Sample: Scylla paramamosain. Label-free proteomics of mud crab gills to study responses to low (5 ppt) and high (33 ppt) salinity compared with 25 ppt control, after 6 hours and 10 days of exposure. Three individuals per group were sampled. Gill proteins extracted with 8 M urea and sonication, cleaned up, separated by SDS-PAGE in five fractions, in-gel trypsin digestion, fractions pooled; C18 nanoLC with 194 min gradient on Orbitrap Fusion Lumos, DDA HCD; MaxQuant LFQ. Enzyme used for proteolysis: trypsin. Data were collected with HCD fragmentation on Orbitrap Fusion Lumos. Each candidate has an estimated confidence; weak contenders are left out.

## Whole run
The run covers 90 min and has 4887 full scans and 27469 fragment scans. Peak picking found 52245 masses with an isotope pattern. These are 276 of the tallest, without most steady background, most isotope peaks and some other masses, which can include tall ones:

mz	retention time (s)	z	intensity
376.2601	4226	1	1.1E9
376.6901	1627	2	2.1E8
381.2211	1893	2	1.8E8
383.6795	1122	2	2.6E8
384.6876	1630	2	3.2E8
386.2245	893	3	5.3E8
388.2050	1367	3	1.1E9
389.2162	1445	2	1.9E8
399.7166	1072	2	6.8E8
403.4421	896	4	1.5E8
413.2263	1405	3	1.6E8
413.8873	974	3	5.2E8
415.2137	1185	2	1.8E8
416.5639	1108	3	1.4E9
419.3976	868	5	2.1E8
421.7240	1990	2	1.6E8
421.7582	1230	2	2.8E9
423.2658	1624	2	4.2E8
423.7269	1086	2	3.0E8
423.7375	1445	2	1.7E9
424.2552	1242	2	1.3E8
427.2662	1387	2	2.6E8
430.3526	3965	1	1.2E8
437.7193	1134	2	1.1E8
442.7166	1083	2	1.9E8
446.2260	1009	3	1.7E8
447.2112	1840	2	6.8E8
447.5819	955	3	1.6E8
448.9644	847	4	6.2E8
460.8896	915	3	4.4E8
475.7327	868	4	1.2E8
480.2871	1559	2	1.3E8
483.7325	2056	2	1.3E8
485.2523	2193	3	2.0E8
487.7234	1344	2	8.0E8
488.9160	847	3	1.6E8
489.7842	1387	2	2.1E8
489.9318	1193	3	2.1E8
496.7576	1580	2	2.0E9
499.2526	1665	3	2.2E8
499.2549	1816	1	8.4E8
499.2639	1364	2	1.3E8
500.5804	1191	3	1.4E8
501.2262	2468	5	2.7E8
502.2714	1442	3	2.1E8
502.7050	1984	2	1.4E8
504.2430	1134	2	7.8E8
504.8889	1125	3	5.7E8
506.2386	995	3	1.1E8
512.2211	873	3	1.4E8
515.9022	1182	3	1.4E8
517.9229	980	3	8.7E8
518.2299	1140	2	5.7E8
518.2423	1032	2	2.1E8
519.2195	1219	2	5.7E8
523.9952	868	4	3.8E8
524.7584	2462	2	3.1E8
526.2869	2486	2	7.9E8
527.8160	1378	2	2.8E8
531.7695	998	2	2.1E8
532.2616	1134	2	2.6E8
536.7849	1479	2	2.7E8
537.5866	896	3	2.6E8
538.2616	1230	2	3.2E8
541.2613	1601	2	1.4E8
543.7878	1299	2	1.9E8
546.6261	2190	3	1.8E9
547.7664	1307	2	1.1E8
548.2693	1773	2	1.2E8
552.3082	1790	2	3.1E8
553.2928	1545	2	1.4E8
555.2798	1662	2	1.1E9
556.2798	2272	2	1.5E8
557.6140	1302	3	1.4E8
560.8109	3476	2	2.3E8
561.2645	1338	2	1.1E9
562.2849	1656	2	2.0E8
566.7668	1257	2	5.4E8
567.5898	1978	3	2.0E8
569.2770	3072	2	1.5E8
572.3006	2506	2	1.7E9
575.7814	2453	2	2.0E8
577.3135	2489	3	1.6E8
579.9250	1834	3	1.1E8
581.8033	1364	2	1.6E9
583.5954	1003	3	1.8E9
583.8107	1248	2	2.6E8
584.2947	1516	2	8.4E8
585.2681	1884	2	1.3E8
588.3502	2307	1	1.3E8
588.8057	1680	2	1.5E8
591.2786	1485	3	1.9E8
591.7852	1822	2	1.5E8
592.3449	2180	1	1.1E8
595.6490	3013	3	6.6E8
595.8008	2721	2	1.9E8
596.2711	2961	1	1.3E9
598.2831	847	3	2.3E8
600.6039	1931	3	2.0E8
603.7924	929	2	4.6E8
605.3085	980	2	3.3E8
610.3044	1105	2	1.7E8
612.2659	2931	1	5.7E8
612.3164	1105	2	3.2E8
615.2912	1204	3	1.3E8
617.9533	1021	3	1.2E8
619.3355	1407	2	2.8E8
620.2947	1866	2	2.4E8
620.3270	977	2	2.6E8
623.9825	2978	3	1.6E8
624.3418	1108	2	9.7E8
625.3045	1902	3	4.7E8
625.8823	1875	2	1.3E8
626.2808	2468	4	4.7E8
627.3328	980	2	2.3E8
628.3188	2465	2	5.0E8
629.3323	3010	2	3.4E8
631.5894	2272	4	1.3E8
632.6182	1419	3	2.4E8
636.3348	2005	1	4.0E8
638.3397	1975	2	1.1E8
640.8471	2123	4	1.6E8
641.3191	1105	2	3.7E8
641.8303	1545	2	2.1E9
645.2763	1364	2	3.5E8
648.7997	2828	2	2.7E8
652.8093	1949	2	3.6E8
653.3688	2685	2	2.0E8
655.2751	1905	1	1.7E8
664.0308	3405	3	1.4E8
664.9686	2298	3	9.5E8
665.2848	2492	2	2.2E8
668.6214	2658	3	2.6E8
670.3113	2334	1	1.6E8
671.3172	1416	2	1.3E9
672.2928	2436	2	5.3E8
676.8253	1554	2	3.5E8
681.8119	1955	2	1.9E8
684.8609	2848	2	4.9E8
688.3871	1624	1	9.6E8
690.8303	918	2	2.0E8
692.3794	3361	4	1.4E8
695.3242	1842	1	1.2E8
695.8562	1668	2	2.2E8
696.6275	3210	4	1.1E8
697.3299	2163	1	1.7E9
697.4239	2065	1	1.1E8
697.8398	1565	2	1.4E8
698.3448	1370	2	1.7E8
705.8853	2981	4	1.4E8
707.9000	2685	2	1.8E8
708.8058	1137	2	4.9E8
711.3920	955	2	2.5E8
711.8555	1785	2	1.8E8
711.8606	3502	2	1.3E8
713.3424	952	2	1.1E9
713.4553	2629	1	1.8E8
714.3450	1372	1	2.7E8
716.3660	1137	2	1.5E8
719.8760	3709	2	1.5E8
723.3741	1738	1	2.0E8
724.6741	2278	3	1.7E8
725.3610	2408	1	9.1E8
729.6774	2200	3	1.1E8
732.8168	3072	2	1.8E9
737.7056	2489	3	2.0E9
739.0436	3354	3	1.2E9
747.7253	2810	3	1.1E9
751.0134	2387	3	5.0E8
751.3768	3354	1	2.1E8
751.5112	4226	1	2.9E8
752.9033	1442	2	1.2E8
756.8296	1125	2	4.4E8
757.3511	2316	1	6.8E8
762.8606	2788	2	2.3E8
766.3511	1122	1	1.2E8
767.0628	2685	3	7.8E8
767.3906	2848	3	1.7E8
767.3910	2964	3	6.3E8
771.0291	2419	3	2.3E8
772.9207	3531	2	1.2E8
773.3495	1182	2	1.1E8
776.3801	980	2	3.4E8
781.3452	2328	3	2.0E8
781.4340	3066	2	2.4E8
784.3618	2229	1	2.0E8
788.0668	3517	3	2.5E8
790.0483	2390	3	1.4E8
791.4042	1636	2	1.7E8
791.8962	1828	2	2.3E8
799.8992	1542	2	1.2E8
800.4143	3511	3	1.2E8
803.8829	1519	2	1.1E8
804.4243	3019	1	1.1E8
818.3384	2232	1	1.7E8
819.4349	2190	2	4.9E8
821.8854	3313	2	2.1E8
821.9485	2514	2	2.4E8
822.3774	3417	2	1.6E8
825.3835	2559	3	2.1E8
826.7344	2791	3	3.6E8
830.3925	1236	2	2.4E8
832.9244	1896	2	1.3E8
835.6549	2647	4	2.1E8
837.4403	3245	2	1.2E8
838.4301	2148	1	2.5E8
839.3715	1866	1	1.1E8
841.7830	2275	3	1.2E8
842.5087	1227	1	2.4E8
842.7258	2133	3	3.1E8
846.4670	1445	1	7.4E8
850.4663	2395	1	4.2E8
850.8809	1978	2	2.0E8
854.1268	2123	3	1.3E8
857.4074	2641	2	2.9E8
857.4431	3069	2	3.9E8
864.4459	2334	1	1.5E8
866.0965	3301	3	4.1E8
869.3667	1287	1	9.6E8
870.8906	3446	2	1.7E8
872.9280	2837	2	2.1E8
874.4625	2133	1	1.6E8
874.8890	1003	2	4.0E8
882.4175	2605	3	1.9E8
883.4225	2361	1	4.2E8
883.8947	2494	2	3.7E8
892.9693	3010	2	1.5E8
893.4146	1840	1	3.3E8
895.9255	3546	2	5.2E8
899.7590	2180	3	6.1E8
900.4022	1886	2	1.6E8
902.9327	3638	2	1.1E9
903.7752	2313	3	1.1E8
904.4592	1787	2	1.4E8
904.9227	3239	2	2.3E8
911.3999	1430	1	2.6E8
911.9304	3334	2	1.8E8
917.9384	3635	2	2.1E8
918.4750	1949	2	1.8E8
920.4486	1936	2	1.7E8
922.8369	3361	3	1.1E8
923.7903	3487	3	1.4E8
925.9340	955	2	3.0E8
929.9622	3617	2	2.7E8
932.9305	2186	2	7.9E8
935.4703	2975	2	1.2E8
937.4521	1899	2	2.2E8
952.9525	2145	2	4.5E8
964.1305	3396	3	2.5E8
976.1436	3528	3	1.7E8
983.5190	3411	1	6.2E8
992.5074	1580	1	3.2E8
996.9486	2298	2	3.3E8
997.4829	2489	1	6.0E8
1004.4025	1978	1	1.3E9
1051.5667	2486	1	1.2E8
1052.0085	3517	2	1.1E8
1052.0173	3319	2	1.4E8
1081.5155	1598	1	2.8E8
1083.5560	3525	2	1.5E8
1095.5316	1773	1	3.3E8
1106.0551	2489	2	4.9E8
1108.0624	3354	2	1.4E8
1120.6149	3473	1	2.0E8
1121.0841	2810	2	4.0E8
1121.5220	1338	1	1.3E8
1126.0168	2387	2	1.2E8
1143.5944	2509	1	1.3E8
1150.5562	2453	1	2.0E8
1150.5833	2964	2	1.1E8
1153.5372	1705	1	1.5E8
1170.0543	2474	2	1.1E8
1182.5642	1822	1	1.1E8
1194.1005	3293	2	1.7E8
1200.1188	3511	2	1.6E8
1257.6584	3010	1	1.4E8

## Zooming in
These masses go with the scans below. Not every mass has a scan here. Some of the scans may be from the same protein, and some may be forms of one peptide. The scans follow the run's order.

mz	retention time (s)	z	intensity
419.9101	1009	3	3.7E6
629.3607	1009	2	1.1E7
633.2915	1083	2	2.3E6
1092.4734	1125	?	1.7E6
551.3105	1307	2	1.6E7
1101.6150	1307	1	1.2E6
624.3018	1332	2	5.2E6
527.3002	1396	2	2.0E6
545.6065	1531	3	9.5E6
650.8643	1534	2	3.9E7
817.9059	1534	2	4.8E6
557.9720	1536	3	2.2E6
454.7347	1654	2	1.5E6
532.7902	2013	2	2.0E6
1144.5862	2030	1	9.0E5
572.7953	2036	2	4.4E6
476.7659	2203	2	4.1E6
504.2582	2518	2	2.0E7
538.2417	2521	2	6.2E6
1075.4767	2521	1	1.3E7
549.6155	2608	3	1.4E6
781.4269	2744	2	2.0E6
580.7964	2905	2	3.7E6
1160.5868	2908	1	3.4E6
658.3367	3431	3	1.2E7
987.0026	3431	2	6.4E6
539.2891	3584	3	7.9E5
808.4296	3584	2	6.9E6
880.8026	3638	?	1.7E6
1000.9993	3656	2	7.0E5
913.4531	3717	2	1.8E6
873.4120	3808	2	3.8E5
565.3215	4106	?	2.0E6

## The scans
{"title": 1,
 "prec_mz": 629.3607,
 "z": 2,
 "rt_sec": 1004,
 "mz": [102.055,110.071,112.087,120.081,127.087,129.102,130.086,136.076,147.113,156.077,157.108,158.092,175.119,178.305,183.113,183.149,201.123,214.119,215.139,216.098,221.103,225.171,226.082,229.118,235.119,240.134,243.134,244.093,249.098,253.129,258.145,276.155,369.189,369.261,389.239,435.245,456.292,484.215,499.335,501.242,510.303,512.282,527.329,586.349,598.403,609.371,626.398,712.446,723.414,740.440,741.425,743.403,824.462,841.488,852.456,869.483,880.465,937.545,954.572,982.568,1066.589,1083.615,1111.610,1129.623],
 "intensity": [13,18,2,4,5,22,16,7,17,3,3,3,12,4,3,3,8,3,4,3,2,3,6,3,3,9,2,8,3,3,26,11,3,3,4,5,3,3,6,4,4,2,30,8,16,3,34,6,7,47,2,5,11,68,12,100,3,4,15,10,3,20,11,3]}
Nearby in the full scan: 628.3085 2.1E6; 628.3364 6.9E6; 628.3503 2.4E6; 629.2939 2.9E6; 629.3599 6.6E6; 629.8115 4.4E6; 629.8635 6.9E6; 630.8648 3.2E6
Ions assigned: y1 +K (147.113), y2 +E (276.155), y3 +I (389.239), b3 +RLV (369.261), b4 +S (456.292), b5 +A (527.329), b6 +V (626.398), b7 +N (740.440), b8 +E (869.483), b8++ (435.245), b9 +I (982.568), b10 +E (1111.610), y1-H2O (129.102), y1-NH3 (130.086), y2-H2O (258.145), b5-NH3 (510.303), b6-NH3 (609.371), b7-NH3 (723.414), b8-NH3 (852.456), a5 (499.335), a6 (598.403), a7 (712.446), a8 (841.488), a9 (954.572), a10 (1083.615), int. VN (214.119), int. EI-CO (215.139), int. NE-CO (216.098), int. NE-H2O (226.082), int. EI (243.134), int. NE (244.093), imm. E (102.055), imm. R-NH3 (112.087)
Proposed peptides:
1. RLVSAVNEIEK 99%
Source protein: Arginine kinase Scy p 2.0101 (H6VGI3)

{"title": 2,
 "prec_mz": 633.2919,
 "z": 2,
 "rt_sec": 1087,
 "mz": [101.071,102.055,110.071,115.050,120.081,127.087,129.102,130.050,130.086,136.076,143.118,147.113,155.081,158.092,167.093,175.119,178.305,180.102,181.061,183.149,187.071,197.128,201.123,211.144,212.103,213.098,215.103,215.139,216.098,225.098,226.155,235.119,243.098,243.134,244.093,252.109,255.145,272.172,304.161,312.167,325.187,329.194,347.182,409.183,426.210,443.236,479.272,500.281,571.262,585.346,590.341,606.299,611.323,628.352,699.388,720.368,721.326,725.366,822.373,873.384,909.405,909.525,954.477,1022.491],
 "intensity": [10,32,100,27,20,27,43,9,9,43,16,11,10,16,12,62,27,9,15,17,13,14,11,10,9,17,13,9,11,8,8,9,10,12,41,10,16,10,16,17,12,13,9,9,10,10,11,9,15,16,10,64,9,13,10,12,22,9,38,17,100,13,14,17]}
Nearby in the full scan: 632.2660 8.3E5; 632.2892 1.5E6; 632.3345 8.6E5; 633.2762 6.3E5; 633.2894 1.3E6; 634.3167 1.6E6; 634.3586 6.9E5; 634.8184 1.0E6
Ions assigned: y1 +R (175.119), y2 +P (272.172), y3 +G (329.194), y4 +N (443.236), y5 +Y (606.299), y6 +D (721.326), y7 +T (822.373), y8 +S (909.405), y9 +L (1022.491), b2 +GG (115.050), b3 +E (244.093), y1-NH3 (158.092), y2-NH3 (255.145), y3-NH3 (312.167), y4-NH3 (426.210), a3 (216.098), int. GP-CO (127.087), int. GP (155.081), int. GE (187.071), int. LS (201.123), int. EL-CO (215.139), int. EL (243.134), imm. E (102.055), imm. Y (136.076)
Proposed peptides:
1. GGELSTDYNGPR 99%
Source protein: Protein disulfide-isomerase (O3P69_001860, A0AAW0V432)

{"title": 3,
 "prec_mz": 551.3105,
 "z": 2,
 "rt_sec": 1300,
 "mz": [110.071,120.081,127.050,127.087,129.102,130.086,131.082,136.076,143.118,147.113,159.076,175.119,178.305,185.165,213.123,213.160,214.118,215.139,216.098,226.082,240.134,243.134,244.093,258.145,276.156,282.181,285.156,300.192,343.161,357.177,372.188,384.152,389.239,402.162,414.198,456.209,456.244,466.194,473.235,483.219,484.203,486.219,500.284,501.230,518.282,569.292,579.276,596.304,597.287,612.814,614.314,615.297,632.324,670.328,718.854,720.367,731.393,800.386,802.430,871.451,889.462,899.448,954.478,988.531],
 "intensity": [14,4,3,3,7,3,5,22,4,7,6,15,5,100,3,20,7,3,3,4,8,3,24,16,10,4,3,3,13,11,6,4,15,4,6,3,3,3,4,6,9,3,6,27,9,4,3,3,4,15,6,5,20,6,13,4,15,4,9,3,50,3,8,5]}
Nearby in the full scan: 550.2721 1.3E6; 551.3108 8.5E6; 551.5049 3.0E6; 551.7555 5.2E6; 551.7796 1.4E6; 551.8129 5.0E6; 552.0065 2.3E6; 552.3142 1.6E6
Relative to scan 1, this peptide measures about 156.10 Da lighter. Shared peaks include that scan's y1, y2 and y3. Shifted by that mass: that scan's b3 to 213.160 (b2 here), b4 to 300.192 (b3 here).
Ions assigned: y1 +K (147.113), y2 +E (276.156), y3 +I (389.239), y4 +E (518.282), y5 +N (632.324), y6 +V (731.393), y7 +A (802.430), y8 +S (889.462), y9 +V (988.531), b2 +LV (213.160), b3 +S (300.192), y1-H2O (129.102), y1-NH3 (130.086), y2-H2O (258.145), y5-H2O (614.314), y5-NH3 (615.297), y8-H2O (871.451), b3-H2O (282.181), a2 (185.165), int. SA-CO (131.082), int. SA (159.076), int. VN (214.118), int. EI-CO (215.139), int. NE-CO (216.098), int. NE-H2O (226.082), int. EI (243.134), int. NE (244.093), int. AVN (285.156), int. VNE (343.161), int. NEI (357.177), int. SAVN (372.188), int. AVNE (414.198), int. VNEI (456.244), int. NEIE (486.219)
Proposed peptides:
1. LVSAVNEIEK 99%
Source protein: Arginine kinase Scy p 2.0101 (H6VGI3)

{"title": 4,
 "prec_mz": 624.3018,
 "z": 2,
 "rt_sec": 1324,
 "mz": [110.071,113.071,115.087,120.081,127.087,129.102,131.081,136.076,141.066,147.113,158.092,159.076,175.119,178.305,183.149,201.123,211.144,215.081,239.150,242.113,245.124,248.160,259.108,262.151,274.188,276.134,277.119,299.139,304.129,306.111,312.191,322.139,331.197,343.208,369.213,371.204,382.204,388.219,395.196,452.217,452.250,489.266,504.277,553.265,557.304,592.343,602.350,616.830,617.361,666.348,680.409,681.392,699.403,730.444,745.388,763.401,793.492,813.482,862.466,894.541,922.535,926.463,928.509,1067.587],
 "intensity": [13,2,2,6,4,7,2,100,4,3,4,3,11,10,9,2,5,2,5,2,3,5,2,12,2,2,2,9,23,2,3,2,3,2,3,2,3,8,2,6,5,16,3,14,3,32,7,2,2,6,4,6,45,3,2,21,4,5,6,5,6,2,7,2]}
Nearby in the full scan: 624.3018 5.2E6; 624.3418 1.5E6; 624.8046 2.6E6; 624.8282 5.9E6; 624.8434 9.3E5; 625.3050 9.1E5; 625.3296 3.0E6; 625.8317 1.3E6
Ions assigned: y1 +K (147.113), y2 +T (248.160), y3 +M(ox) (395.196), y4 +G (452.217), y5 +T (553.265), y6 +L (666.348), y7 +P (763.401), y7++ (382.204), y8 +Y (926.463), b2 +GT (159.076), b3 +Y (322.139), y1-H2O (129.102), y3-CH4SO (331.197), y4-CH4SO (388.219), y5-CH4SO (489.266), y6-CH4SO (602.350), y7-CH4SO (699.403), y7-H2O (745.388), y8-CH4SO (862.466), b2-H2O (141.066), b3-H2O (304.129), a2 (131.081), int. TGM(ox) (306.111), int. PLT (312.191), int. PLTG (369.213), imm. Y (136.076)
Proposed peptides:
1. GTYYPLTGM(ox)TK 99%
Source protein: Arginine kinase Scy p 2.0101 (H6VGI3)
Apparently also in the isolation window: VRDM(ox)LILESR/2 at m/z 624.34, with y1 (175.119), y2 (262.151), b3 (371.204), y4 (504.277), y5 (617.361), y6 (730.444)

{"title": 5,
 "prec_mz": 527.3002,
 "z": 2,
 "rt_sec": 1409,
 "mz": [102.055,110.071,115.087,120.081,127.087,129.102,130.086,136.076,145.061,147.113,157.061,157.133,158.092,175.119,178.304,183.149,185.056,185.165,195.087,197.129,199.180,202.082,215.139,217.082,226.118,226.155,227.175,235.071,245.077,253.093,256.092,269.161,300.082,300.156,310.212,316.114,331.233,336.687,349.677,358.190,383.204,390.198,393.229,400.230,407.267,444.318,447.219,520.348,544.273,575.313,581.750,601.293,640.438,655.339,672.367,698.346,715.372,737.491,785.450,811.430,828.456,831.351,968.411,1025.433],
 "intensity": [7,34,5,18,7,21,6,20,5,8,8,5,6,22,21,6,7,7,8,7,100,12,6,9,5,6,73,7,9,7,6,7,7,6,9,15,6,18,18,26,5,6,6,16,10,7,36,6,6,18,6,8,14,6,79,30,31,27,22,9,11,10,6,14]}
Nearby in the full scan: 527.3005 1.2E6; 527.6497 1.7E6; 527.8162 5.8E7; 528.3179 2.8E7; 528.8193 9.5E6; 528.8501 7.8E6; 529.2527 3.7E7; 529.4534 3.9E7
Ions assigned: y1 +K (147.113), y3 +LA (331.233), y4 +I (444.318), y6 +PV (640.438), y7 +P (737.491), b2 +SN (202.082), y1-H2O (129.102), y1-NH3 (130.086), b2-NH3 (185.056), b3-NH3 (300.082)
Proposed peptides:
1. SNDPPVILAK 90%
Source protein: Protein disulfide-isomerase (O3P69_001860, A0AAW0V432)

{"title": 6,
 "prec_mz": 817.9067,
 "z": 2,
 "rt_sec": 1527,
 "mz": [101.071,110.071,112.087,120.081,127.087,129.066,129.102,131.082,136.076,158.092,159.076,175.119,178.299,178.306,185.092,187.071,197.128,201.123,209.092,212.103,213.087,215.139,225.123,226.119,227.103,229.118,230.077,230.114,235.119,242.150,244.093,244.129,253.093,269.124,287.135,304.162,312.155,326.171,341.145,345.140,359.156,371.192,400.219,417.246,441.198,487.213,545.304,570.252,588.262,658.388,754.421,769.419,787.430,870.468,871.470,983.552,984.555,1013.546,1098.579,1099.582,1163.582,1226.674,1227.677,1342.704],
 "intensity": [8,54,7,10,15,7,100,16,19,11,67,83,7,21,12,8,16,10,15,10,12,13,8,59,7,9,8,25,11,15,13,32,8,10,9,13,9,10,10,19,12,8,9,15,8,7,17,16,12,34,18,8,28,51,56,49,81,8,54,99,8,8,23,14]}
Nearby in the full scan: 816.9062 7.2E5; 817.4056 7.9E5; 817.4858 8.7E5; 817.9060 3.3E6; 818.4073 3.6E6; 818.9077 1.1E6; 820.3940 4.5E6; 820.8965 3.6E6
Ions assigned: y1 +R (175.119), y2 +E (304.162), y3 +L (417.246), y4 +Q (545.304), y5 +L (658.388), y6 +E (787.430), b2 +TG (159.076), b3 +A (230.114), b4 +D (345.140), b6 +KD (588.262), y1-NH3 (158.092), y2-NH3 (287.135), y3-NH3 (400.219), y6-H2O (769.419), y7-CH4SO (870.468), y8-CH4SO (983.552), y9-CH4SO (1098.579), y10-CH4SO (1226.674), b3-H2O (212.103), b6-H2O (570.252), a2 (131.082), int. GAD (244.093), int. DKD (359.156), int. ELQ (371.192), imm. Q (101.071), imm. R-NH3 (112.087), y7-CH4SO iso1 (871.470)
Proposed peptides:
1. TGADKDLM(ox)ELQLER 99%
Source protein: Tubulin beta chain (O3P69_007050, A0AAW0V141)

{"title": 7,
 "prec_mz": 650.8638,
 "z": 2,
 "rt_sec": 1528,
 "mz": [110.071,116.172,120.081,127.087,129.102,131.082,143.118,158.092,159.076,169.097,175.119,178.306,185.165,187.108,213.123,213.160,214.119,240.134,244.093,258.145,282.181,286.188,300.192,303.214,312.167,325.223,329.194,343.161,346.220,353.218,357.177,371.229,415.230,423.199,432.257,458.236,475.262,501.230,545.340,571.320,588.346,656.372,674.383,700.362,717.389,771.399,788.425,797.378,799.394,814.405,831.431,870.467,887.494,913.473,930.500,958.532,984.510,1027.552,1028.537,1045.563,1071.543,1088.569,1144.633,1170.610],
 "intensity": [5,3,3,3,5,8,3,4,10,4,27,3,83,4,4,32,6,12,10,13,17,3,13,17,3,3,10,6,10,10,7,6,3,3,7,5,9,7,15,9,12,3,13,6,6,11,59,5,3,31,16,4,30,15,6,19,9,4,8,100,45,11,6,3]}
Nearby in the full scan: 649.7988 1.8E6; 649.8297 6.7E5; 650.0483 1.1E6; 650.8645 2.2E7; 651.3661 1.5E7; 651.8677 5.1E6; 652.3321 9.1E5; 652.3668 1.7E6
Relative to scan 3, this peptide measures about 199.11 Da heavier. The peaks in common include scan 3's b2 and b3. Moved by the same mass: that scan's y1 to 346.220 (y2 here), y2 to 475.262 (y3 here), y3 to 588.346 (y4 here), y4 to 717.389 (y5 here), y5 to 831.431 (y6 here).
Ions assigned: y1 +R (175.119), y2 +K(carb) (346.220), y3 +E (475.262), y4 +I (588.346), y5 +E (717.389), y6 +N (831.431), y7 +V (930.500), y9 +SA (1088.569), b2 +LV (213.160), b3 +S (300.192), b4 +A (371.229), y1-NH3 (158.092), y2-NH3 (329.194), y3-NH3 (458.236), y4-NH3 (571.320), y5-NH3 (700.362), y6-NH3 (814.405), y7-NH3 (913.473), y8-NH3 (984.510), y9-NH3 (1071.543), y10-NH3 (1170.610), b3-H2O (282.181), b4-H2O (353.218), a2 (185.165), int. SA-CO (131.082), int. SA (159.076), int. VS-H2O (169.097), int. VS (187.108), int. VN (214.119), int. VSA-H2O (240.134), int. NE (244.093), int. VSA (258.145), int. VNE (343.161), int. NEI (357.177)
Proposed peptides:
1. LVSAVNEIEK(carb)R 65%
2. (carb)-LVSAVNEIEKR 5%
The fragments leave the site open.
Source protein: Arginine kinase Scy p 2.0101 (H6VGI3), if the peptide is right

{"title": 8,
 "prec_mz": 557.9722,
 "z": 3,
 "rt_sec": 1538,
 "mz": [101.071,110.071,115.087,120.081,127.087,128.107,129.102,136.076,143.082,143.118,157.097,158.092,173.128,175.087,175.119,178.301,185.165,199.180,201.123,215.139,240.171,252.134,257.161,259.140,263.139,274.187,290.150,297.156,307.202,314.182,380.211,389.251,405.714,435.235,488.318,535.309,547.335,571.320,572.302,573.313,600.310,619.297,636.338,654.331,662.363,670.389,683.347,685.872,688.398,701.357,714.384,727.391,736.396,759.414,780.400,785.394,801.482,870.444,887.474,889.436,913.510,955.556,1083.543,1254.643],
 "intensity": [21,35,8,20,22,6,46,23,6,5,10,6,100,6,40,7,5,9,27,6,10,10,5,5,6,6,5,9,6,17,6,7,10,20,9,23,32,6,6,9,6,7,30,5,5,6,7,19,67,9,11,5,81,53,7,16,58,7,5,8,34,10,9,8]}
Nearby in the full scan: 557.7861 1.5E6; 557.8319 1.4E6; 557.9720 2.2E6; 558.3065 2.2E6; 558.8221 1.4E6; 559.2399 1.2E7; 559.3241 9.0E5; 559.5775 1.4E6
Ions assigned: y1 +R (175.119), y3 +LT (389.251), y9 (913.510), y10++ +R (535.309), y12++ +SD (636.338), y13++ +V (685.872), y14++ +T (736.396), b2 +TV (201.123), y1-NH3 (158.092), y2-NH3 (259.140), y5-H2O (571.320), y5-NH3 (572.302), y12-NH3 (1254.643), y14-H2O++ (727.391), a2 (173.128), int. LT (215.139)
Proposed peptides:
1. TVTVSDRPGGIAELTR 90%
Source protein: L-serine deaminase (O3P69_003693, A0AAW0UG80)

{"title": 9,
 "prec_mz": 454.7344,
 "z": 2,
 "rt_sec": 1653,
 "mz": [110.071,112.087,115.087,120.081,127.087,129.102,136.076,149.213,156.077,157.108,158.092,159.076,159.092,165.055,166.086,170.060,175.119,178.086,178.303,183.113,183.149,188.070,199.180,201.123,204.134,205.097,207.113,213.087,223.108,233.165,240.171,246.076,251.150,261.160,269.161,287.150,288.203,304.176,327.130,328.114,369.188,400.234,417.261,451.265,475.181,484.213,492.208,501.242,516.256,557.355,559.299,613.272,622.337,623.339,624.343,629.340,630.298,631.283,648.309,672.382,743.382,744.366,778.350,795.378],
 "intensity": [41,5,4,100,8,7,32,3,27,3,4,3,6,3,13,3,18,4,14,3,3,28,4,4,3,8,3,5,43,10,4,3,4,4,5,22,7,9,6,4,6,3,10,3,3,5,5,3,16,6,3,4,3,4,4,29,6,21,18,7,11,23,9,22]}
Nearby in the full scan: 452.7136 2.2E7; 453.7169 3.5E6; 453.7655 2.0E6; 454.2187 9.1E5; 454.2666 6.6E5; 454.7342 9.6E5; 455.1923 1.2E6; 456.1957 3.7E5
Ions assigned: y1 +F (166.086), y4 +PDN (492.208), y5 +R (648.309), y6 +F (795.378), b2 +IF (261.160), b3 +R (417.261), b5 +PD (629.340), b6 +N (743.382), y4-NH3 (475.181), y5-H2O (630.298), y5-NH3 (631.283), y6-NH3 (778.350), b3-NH3 (400.234), a2 (233.165), int. PDN (327.130), int. RPD (369.188), int. FRPD (516.256), imm. R-NH3 (112.087), imm. F (120.081)
Proposed peptides:
1. IFRPDNF 50%
2. LFRPDNF 50%
I/L variants: identical fragment masses.
Source protein: a variant or close relative of Tubulin beta chain (O3P69_007050, A0AAW0V141)

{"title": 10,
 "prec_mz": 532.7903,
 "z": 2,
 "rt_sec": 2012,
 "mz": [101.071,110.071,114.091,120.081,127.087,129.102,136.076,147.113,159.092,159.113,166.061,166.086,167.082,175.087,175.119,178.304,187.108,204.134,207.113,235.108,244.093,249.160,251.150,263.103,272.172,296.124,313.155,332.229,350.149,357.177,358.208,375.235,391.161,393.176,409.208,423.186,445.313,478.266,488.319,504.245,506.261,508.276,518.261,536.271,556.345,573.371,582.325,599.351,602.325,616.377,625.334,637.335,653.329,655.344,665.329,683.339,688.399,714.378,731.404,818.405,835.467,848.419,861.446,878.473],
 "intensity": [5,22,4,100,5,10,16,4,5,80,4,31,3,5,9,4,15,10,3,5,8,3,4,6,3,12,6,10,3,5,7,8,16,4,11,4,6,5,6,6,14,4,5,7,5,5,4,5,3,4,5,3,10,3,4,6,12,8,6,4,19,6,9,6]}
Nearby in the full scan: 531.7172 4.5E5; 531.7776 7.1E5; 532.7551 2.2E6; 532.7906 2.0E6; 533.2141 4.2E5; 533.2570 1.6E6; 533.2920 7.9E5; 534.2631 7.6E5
Ions assigned: y1 +K (147.113), y2 +G (204.134), y3 +K(carb) (375.235), y4 +L (488.319), y5 +Q (616.377), y6 +D (731.404), y7 +F (878.473), b2 +SV (187.108), b7 (861.446), y1-H2O (129.102), y3-NH3 (358.208), y5-NH3 (599.351), y6-NH3 (714.378), a2 (159.113), int. FD-CO (235.108), int. DQ (244.093), int. FD (263.103), int. DQL (357.177), int. FDQ (391.161), int. FDQL (504.245), imm. Q (101.071), imm. F (120.081)
Proposed peptides:
1. SVFDQLK(carb)GK 90%
Source protein: Arginine kinase Scy p 2.0101 (H6VGI3)

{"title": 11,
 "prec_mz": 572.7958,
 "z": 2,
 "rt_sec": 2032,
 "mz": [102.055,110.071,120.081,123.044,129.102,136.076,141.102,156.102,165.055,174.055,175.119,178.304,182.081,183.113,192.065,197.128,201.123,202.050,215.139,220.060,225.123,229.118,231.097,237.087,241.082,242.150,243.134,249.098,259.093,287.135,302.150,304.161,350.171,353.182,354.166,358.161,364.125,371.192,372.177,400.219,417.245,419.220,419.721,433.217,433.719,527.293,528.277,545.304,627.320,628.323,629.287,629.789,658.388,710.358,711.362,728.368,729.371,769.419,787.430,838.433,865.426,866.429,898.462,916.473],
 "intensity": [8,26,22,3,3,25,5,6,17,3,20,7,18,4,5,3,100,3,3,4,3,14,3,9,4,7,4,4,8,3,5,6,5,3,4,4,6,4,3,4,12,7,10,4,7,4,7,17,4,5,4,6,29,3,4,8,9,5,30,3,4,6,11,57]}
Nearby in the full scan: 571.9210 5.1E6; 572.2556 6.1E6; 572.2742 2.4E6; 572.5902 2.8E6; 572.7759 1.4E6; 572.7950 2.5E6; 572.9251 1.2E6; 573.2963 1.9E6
Ions assigned: y1 +R (175.119), y2 +E (304.161), y3 +L (417.245), y4 +Q (545.304), y5 +L (658.388), y6 +E (787.430), y7 +E (916.473), b2 +DI (229.118), b3 +E (358.161), y2-NH3 (287.135), y3-NH3 (400.219), y4-H2O (527.293), y4-NH3 (528.277), y6-H2O (769.419), y7-H2O (898.462), a2 (201.123), int. IE-CO (215.139), int. IE-H2O (225.123), int. EE-CO (231.097), int. EE-H2O (241.082), int. LQ (242.150), int. IE (243.134), int. EE (259.093), int. ELQ-H2O (353.182), int. IEE-H2O (354.166), int. ELQ (371.192), int. IEE (372.177), imm. E (102.055)
Proposed peptides:
1. DIEELQLER 99%
Source protein: a variant or close relative of Tubulin beta chain (O3P69_007050, A0AAW0V141)

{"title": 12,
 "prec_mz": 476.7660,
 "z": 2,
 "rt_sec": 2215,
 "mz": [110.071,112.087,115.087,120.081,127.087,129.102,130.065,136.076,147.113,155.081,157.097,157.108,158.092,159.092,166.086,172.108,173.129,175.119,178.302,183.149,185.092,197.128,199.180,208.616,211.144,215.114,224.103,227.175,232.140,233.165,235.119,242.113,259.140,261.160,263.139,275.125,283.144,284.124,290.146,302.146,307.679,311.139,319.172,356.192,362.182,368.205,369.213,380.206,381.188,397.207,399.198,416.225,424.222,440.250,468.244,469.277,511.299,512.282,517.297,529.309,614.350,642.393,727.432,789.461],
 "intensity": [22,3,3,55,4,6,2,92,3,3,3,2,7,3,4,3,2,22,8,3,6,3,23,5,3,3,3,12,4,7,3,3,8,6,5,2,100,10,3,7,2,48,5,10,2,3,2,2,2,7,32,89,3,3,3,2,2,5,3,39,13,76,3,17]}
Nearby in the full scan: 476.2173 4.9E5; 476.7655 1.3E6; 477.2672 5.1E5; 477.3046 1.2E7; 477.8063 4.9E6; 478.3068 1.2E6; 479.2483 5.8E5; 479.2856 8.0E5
Ions assigned: y1 +R (175.119), y2 +G (232.140), y3 +S (319.172), y4 +P (416.225), y4++ (208.616), y5 +L (529.309), y6 +L (642.393), y7 +F (789.461), b2 +YF (311.139), b3 +L (424.222), y1-H2O (157.108), y1-NH3 (158.092), y2-NH3 (215.114), y3-NH3 (302.146), y4-NH3 (399.198), y5-H2O (511.299), y5-NH3 (512.282), a2 (283.144), int. PS-CO (157.097), int. LP-CO (183.149), int. PS (185.092), int. LL-CO (199.180), int. LP (211.144), int. PSG-H2O (224.103), int. LL (227.175), int. FL-CO (233.165), int. PSG (242.113), int. FL (261.160), imm. R-NH3 (112.087), imm. F (120.081), imm. Y (136.076)
Proposed peptides:
1. YFLLPSGR 99%
Source protein: Uncharacterized protein (O3P69_014128, A0AAW0SFY0)

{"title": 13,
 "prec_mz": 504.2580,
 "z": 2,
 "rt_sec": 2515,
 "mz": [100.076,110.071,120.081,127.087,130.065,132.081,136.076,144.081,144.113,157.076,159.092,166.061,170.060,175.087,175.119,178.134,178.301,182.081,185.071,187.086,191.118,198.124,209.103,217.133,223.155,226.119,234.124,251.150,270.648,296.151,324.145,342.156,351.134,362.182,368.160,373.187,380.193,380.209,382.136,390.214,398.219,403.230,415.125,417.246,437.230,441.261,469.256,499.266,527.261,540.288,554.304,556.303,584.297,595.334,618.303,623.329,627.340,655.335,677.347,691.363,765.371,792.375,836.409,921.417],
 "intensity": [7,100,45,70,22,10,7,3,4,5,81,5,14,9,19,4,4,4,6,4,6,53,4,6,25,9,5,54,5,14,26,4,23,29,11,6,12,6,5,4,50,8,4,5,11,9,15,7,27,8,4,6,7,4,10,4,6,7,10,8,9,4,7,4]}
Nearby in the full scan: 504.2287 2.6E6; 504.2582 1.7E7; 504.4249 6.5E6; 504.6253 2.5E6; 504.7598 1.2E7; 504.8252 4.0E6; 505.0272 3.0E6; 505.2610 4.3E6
Ions assigned: y1 +Y (182.081), y2 +W (368.160), y4 +LH (618.303), y5 +F (765.371), y6 +A (836.409), b3 +K(carb)AF (390.214), b2-NH3 (226.119), b3-NH3 (373.187), b5-NH3 (623.329), a1 (144.113), int. FLH (398.219), int. LHW (437.230), int. AFLH (469.256), int. FLHW (584.297), imm. H (110.071), imm. F (120.081), imm. Y (136.076), imm. W (159.092)
Proposed peptides:
1. K(carb)AFLHWY 70%
Source protein: Tubulin beta chain (O3P69_007050, A0AAW0V141), if the peptide is right

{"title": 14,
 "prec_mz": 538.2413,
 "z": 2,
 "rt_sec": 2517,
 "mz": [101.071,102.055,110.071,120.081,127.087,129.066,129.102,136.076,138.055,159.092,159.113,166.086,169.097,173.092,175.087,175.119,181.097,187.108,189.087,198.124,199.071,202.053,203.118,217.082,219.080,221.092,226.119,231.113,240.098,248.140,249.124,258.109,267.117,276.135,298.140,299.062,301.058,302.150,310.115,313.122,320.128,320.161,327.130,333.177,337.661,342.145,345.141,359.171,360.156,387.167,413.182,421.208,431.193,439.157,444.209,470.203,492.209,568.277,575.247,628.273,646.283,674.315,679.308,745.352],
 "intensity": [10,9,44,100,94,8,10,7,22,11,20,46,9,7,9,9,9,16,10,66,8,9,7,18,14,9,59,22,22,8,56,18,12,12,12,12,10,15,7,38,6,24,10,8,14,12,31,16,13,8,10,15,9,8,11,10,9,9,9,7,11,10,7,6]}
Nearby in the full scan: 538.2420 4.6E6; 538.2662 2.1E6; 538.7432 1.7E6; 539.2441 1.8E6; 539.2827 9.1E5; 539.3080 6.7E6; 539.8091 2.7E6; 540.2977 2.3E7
Ions assigned: y1 +F (166.086), y2 +M(ox) (313.122), b2 +VS (187.108), b4 +EQ (444.209), y2-CH4SO (249.124), y3-CH4SO (320.161), y4-CH4SO (421.208), y5-CH4SO (568.277), b2-H2O (169.097), b3-H2O (298.140), b6-H2O (674.315), b7-H2O (745.352), a2 (159.113), int. TAM(ox) (320.128), int. SEQ-H2O (327.130), int. SEQ (345.141), int. SEQF (492.209), imm. Q (101.071), imm. E (102.055), imm. F (120.081)
Proposed peptides:
1. VSEQFTAM(ox)F 99%
Source protein: Tubulin beta chain (O3P69_007050, A0AAW0V141)

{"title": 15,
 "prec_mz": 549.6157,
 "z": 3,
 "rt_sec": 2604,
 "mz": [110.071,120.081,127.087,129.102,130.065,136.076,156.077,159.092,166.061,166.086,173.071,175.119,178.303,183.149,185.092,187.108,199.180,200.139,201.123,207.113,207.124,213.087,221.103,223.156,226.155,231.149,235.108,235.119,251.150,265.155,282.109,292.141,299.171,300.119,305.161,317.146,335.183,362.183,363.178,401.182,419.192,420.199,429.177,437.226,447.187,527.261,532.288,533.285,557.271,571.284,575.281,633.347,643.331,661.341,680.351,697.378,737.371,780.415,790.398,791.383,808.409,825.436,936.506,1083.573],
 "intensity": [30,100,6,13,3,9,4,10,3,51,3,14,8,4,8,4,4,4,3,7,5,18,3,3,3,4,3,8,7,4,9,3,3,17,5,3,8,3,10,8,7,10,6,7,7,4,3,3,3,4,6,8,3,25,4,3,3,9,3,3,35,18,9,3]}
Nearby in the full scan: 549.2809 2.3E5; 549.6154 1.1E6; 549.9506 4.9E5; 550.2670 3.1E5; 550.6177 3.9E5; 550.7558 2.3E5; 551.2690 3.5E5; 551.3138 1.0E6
Ions assigned: y1 +F (166.086), y2 +V (265.155), b4 (363.178), b5 +G (420.199), b7 +QL (661.341), b8 +F (808.409), b9 +K (936.506), b7-H2O (643.331), b8-H2O (790.398), b8-NH3 (791.383), a4 (335.183), a7 (633.347), a8 (780.415), int. PD-CO (185.092), int. SF-CO (207.113), int. PH-CO (207.124), int. PD (213.087), int. KP (226.155), int. SF (235.108), int. PH (235.119), int. PDS-H2O (282.109), int. GPH (292.141), int. GQL (299.171), int. PDS (300.119), int. PDSF (447.187), int. PHGQL (533.285), int. PHGQLF (680.351), imm. H (110.071), imm. F (120.081)
Proposed peptides:
1. AGPHGQLFKPDSFVF 98%
Source protein: Tubulin beta chain (O3P69_007050, A0AAW0V141)

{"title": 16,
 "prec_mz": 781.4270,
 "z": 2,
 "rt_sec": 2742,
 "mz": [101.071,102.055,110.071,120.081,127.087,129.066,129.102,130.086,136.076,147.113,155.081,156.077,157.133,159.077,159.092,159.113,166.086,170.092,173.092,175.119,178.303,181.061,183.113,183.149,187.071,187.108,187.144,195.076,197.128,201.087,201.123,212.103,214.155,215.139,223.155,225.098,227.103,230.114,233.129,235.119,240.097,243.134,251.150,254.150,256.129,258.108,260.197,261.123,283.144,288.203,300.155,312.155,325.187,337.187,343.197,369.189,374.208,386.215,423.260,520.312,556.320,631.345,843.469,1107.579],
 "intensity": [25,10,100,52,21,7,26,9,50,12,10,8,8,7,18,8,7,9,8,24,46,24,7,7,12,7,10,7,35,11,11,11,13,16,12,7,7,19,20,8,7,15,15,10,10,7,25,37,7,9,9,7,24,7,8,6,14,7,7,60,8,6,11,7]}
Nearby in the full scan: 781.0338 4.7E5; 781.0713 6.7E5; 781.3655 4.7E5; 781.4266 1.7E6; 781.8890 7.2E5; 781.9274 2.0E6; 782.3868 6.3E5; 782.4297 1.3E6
Ions assigned: y1 +K (147.113), y2 +L (260.197), y3 +Y (423.260), y4 +P (520.312), b2 +LT (215.139), b3 +Q (343.197), y1-H2O (129.102), y1-NH3 (130.086), y5-H2O (631.345), b2-H2O (197.128), b3-H2O (325.187), a2 (187.144), int. AGE-H2O (240.097), int. AGE (258.108), int. GEL (300.155), int. PYL (374.208), imm. Q (101.071), imm. E (102.055), imm. Y (136.076)
Proposed peptides:
1. LTQLSAGELEPYLK 85%
Source protein: Protein disulfide-isomerase (O3P69_001860, A0AAW0V432)

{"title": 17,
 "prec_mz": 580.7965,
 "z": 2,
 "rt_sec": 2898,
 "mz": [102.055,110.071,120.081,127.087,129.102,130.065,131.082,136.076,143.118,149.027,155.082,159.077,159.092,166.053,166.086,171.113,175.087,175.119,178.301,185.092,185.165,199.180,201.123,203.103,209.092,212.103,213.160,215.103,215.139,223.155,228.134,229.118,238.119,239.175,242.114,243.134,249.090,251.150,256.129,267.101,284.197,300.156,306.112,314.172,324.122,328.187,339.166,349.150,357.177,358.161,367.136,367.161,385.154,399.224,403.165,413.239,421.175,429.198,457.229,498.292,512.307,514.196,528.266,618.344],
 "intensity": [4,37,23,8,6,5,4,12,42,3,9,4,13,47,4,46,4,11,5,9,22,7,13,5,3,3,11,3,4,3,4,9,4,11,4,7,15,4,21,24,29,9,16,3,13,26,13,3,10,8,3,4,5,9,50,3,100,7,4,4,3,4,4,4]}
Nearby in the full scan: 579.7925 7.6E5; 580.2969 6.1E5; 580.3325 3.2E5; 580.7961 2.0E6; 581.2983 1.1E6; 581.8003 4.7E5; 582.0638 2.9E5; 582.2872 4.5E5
Ions assigned: y1 +M(ox) (166.053), y2 +T (267.101), y3 +G (324.122), y4 +P (421.175), b2 +AV (171.113), b3 +L (284.197), b5 +VD (498.292), y2-CH4SO (203.103), y2-H2O (249.090), y3-H2O (306.112), y4-CH4SO (357.177), y4-H2O (403.165), a2 (143.118), int. PG-CO (127.087), int. GT-CO (131.082), int. PG (155.082), int. GT (159.077), int. VL-CO (185.165), int. DL-CO (201.123), int. VL (213.160), int. VD (215.103), int. LE-CO (215.139), int. DL (229.118), int. PGT-H2O (238.119), int. LE (243.134), int. PGT (256.129), int. LVD (328.187), int. DLE (358.161), int. VDLE (457.229), imm. E (102.055)
Proposed peptides:
1. AVLVDLEPGTM(ox) 99%
Source protein: Tubulin beta chain (O3P69_007050, A0AAW0V141)

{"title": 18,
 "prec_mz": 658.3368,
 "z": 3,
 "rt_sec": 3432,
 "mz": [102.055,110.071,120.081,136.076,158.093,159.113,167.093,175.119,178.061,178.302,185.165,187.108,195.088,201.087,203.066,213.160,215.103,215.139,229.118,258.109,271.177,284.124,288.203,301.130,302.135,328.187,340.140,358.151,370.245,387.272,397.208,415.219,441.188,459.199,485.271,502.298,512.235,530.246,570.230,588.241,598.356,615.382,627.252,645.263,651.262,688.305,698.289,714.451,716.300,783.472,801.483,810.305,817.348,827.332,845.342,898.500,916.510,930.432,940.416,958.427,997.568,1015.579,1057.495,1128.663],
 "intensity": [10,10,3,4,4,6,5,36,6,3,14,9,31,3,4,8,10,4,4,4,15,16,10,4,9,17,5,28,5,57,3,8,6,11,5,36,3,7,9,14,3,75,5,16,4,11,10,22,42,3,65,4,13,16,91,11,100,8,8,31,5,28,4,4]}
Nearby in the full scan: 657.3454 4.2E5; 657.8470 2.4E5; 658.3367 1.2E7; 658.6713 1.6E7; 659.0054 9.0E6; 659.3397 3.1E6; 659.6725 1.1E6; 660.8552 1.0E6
Ions assigned: y1 +R (175.119), y2 +I (288.203), y3 +V (387.272), y4 +D (502.298), y5 +L (615.382), y6 +V (714.451), y7 +S (801.483), y8 +D (916.510), y9 +V (1015.579), y10 +L (1128.663), b2 +GH (195.088), b3 +Y (358.151), b4 +T (459.199), b5 +E (588.241), b6 +G (645.263), b7 +A (716.300), b8 +E (845.342), b9 +L (958.427), b10 +V (1057.495), y1-NH3 (158.093), y2-NH3 (271.177), y3-NH3 (370.245), y4-NH3 (485.271), y5-NH3 (598.356), y7-H2O (783.472), y8-H2O (898.500), y9-H2O (997.568), b3-H2O (340.140), b4-H2O (441.188), b5-H2O (570.230), b6-H2O (627.252), b7-H2O (698.289), b8-H2O (827.332), b9-H2O (940.416), a2 (167.093), a7 (688.305), a8 (817.348), a9 (930.432), int. SV-CO (159.113), int. LV-CO (185.165), int. SV (187.108), int. AE (201.087), int. DS (203.066), int. LV (213.160), int. VD (215.103), int. LD (229.118), int. EGA (258.109), int. VDS-H2O (284.124), int. HY (301.130), int. VDS (302.135), int. LVD (328.187), int. LVDS (415.219), imm. E (102.055), imm. H (110.071), imm. Y (136.076)
Proposed peptides:
1. GHYTEGAELVDSVLDVIR 99%
Source protein: Tubulin beta chain (O3P69_007050, A0AAW0V141)

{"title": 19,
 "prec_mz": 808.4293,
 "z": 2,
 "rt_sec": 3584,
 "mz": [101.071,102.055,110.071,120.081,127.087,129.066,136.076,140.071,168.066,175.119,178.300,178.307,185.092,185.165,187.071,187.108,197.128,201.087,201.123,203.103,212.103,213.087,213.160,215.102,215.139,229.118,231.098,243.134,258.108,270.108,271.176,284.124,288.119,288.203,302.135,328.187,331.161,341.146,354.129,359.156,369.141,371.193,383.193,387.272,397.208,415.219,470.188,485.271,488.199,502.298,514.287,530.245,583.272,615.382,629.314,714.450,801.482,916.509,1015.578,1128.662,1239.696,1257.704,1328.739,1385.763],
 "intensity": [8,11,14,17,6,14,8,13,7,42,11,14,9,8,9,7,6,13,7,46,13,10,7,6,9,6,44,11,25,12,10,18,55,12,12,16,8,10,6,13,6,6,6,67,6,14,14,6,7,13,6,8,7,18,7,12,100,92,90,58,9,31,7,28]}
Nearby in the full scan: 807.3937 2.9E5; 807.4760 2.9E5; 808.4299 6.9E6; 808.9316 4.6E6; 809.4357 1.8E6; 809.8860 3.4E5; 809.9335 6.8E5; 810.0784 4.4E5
Against scan 18, this peptide measures about 357.14 Da lighter. The peaks in common include scan 18's y3, y4, y5, y6, y7, y8, y9 and y10. Moved by the same mass: scan 18's b5 to 231.098 (b2 here), b6 to 288.119 (b3 here), b7 to 359.156 (b4 here), b8 to 488.199 (b5 here).
Ions assigned: y1 +R (175.119), y2 +I (288.203), y3 +V (387.272), y4 +D (502.298), y5 +L (615.382), y6 +V (714.450), y7 +S (801.482), y8 +D (916.509), y9 +V (1015.578), y10 +L (1128.662), y11 +E (1257.704), y12 +A (1328.739), y13 +G (1385.763), b2 +TE (231.098), b3 +G (288.119), b4 +A (359.156), b5 +E (488.199), y2-NH3 (271.176), y4-NH3 (485.271), y11-H2O (1239.696), b2-H2O (213.087), b3-H2O (270.108), b4-H2O (341.146), b5-H2O (470.188), b6-H2O (583.272), a2 (203.103), a4 (331.161), int. GA-CO (101.071), int. GA (129.066), int. LV-CO (185.165), int. EG (187.071), int. SV (187.108), int. AE (201.087), int. LD-CO (201.123), int. LV (213.160), int. VD (215.102), int. EL-CO (215.139), int. LD (229.118), int. EL (243.134), int. EGA (258.108), int. VDS-H2O (284.124), int. VDS (302.135), int. LVD (328.187), int. GAEL (371.193), int. LVDS (415.219), imm. E (102.055)
Proposed peptides:
1. TEGAELVDSVLDVIR 99%
Source protein: Tubulin beta chain (O3P69_007050, A0AAW0V141)

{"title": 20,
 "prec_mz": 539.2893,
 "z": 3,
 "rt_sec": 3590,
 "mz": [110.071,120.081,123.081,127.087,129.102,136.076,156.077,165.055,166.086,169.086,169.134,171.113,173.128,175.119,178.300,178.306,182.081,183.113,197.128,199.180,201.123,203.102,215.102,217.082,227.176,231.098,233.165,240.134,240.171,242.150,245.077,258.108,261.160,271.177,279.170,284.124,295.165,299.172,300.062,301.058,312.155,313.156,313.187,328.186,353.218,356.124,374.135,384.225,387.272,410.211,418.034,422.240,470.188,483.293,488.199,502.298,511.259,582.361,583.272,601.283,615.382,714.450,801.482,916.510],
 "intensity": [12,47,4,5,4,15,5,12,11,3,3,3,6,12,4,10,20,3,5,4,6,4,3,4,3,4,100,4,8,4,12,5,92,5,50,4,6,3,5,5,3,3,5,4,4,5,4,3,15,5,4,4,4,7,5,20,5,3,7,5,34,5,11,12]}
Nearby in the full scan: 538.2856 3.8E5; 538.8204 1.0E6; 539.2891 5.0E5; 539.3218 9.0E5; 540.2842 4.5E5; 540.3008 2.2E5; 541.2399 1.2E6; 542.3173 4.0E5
The same neutral mass as scan 19, in a different charge state and at about the same time. The peaks in common include that scan's b5, y1, y3, y4, y5, y6, y7 and y8.
Ions assigned: y1 +R (175.119), y3 +VI (387.272), y4 +D (502.298), y5 +L (615.382), y6 +V (714.450), y7 +S (801.482), y8 +D (916.510), b2 +TE (231.098), b5 +GAE (488.199), b6 +L (601.283), y2-NH3 (271.177), b5-H2O (470.188), b6-H2O (583.272), a2 (203.102), int. EGA (258.108), int. LVD (328.186)
Proposed peptides:
1. TEGAELVDSVLDVIR 99%
Source protein: Tubulin beta chain (O3P69_007050, A0AAW0V141)

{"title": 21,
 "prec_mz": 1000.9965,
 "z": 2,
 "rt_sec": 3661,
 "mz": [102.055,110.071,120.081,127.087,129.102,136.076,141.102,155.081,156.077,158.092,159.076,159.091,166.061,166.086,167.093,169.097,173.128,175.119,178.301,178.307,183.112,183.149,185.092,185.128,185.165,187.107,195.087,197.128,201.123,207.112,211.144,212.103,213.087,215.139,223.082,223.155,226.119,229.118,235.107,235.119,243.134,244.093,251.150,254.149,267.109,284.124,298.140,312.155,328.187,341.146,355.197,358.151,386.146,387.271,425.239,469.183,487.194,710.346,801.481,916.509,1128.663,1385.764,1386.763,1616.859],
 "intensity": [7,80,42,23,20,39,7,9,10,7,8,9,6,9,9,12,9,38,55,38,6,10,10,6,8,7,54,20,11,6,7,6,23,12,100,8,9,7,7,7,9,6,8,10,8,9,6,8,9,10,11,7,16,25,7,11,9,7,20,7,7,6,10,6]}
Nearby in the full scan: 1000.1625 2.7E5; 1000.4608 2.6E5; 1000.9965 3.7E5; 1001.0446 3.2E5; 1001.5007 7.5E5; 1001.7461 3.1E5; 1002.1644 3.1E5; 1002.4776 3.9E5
Against scan 18, the neutral mass is about 27.99 Da heavier. Recurring here: that scan's y1, y3, y7, y8 and y10. Shifted by that mass: that scan's b2 to 223.082, b3 to 386.146, b4 to 487.194.
Ions assigned: y1 +R (175.119), y3 +VI (387.271), y7 (801.481), y8 +D (916.509), y10 +LV (1128.663), y13 +GAE (1385.764), b2 +(fo)-GH (223.082), b3 +Y (386.146), b4 +T (487.194), y1-NH3 (158.092), b4-H2O (469.183), a2 (195.087), a3 (358.151), int. SV-H2O (169.097), int. SV (187.107), int. LD-CO (201.123), int. EL-CO (215.139), int. LD (229.118), int. EL (243.134), int. LVD (328.187), imm. E (102.055), imm. H (110.071), imm. Y (136.076), y13 iso1 (1386.763)
Proposed peptides:
1. (fo)-GHYTEGAELVDSVLDVIR 80%
Source protein: Tubulin beta chain (O3P69_007050, A0AAW0V141), if the peptide is right

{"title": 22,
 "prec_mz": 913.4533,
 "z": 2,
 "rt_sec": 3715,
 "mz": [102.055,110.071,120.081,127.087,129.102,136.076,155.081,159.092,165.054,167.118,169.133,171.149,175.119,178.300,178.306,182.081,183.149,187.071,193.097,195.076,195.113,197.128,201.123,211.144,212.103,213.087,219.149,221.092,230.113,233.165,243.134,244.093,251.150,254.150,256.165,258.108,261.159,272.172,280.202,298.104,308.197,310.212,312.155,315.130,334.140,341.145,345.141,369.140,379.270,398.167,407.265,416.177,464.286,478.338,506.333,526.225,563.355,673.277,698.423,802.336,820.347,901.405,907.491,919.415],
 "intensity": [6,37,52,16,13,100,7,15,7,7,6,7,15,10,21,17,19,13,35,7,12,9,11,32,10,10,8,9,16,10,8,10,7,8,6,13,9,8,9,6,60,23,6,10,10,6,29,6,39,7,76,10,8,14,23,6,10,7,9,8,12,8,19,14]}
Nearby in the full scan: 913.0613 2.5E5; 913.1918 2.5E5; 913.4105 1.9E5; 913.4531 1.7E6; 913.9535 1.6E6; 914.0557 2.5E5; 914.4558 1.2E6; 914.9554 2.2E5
Ions assigned: y1 +Y (182.081), y8 (907.491), b2 +TQ (230.113), b3 +D (345.141), b4 +A (416.177), b7 +AGE (673.277), b8 +F (820.347), b9 +V (919.415), b2-H2O (212.103), b2-NH3 (213.087), b4-H2O (398.167), b6-H2O (526.225), b8-H2O (802.336), b9-H2O (901.405), int. VVG (256.165), int. DAA (258.108), int. PPL (308.197), int. PLV (310.212), int. QDA (315.130), int. GEF (334.140), int. VPPL (407.265), int. PPLVV (506.333), int. PPLVVG (563.355), imm. E (102.055), imm. F (120.081), imm. Y (136.076)
Proposed peptides:
1. TQDAAGEFVPPLVVGYY 90%
Source protein: Protein disulfide-isomerase (O3P69_001860, A0AAW0V432)

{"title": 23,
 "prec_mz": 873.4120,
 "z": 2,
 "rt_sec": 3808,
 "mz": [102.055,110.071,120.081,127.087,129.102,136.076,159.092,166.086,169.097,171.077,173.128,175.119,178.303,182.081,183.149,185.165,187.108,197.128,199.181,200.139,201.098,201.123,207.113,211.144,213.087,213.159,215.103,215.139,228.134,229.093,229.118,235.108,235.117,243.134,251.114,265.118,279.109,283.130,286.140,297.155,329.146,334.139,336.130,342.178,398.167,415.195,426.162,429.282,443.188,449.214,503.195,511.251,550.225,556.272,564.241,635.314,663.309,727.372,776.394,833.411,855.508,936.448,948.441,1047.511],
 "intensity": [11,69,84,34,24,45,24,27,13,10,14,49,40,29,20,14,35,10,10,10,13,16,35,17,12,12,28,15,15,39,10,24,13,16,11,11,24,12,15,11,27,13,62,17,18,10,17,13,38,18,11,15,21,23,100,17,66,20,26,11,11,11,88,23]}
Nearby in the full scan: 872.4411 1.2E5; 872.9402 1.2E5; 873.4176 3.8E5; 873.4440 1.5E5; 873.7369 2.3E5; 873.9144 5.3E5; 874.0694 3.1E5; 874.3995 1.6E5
Ions assigned: no assignments
Proposed peptides: no peptide assigned

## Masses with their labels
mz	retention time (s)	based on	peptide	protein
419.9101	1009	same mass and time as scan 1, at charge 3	RLVSAVNEIEK	Arginine kinase Scy p 2.0101 (H6VGI3)
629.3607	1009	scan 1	RLVSAVNEIEK	Arginine kinase Scy p 2.0101 (H6VGI3)
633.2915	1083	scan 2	GGELSTDYNGPR	Protein disulfide-isomerase (A0AAW0V432)
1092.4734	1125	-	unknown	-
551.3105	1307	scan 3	LVSAVNEIEK	Arginine kinase Scy p 2.0101 (H6VGI3)
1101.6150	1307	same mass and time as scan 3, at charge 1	LVSAVNEIEK	Arginine kinase Scy p 2.0101 (H6VGI3)
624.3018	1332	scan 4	GTYYPLTGM(ox)TK	Arginine kinase Scy p 2.0101 (H6VGI3)
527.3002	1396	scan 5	SNDPPVILAK	Protein disulfide-isomerase (A0AAW0V432)
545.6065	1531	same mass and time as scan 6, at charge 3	TGADKDLM(ox)ELQLER	Tubulin beta chain (A0AAW0V141)
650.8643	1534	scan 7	LVSAVNEIEK(carb)R (uncertain)	Arginine kinase Scy p 2.0101 (H6VGI3), if the peptide is right
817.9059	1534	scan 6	TGADKDLM(ox)ELQLER	Tubulin beta chain (A0AAW0V141)
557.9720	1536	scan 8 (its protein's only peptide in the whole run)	TVTVSDRPGGIAELTR	L-serine deaminase (A0AAW0UG80) (rests on one peptide)
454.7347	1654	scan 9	IFRPDNF (I or L uncertain)	a variant or close relative of Tubulin beta chain (A0AAW0V141)
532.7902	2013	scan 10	SVFDQLK(carb)GK	Arginine kinase Scy p 2.0101 (H6VGI3)
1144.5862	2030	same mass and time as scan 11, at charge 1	DIEELQLER	a variant or close relative of Tubulin beta chain (A0AAW0V141)
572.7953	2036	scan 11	DIEELQLER	a variant or close relative of Tubulin beta chain (A0AAW0V141)
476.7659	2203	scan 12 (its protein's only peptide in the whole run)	YFLLPSGR	Uncharacterized protein (A0AAW0SFY0) (rests on one peptide)
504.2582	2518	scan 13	K(carb)AFLHWY (uncertain)	Tubulin beta chain (A0AAW0V141), if the peptide is right
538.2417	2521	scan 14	VSEQFTAM(ox)F	Tubulin beta chain (A0AAW0V141)
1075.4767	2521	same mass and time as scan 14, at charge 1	VSEQFTAM(ox)F	Tubulin beta chain (A0AAW0V141)
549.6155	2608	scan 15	AGPHGQLFKPDSFVF	Tubulin beta chain (A0AAW0V141)
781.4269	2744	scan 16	LTQLSAGELEPYLK	Protein disulfide-isomerase (A0AAW0V432)
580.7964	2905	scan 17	AVLVDLEPGTM(ox)	Tubulin beta chain (A0AAW0V141)
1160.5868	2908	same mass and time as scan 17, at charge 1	AVLVDLEPGTM(ox)	Tubulin beta chain (A0AAW0V141)
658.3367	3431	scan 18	GHYTEGAELVDSVLDVIR	Tubulin beta chain (A0AAW0V141)
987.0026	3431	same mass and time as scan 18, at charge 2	GHYTEGAELVDSVLDVIR	Tubulin beta chain (A0AAW0V141)
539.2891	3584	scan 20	TEGAELVDSVLDVIR	Tubulin beta chain (A0AAW0V141)
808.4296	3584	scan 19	TEGAELVDSVLDVIR	Tubulin beta chain (A0AAW0V141)
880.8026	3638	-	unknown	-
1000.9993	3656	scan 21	(fo)-GHYTEGAELVDSVLDVIR (uncertain)	Tubulin beta chain (A0AAW0V141), if the peptide is right
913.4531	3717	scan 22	TQDAAGEFVPPLVVGYY	Protein disulfide-isomerase (A0AAW0V432)
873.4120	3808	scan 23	unknown	-
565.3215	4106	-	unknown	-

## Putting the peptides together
- Scans 1, 3, 4 and 10: 4 peptides of Arginine kinase Scy p 2.0101 (H6VGI3). These scans cover residues 34-42, 165-175 and 245-255 of its 357 residues. Scan 7 may belong here too.
- Scans 2, 5, 16 and 22: 4 peptides of Protein disulfide-isomerase (O3P69_001860, A0AAW0V432). These scans cover residues 68-77, 104-115, 240-256 and 338-351 of its 483 residues.
- Scans 6, 9, 11, 14, 15, 17, 18, 19 and 20: 8 peptides of Tubulin beta chain (O3P69_007050, A0AAW0V141) or of its close relatives. Scans 13 and 21 may belong here too.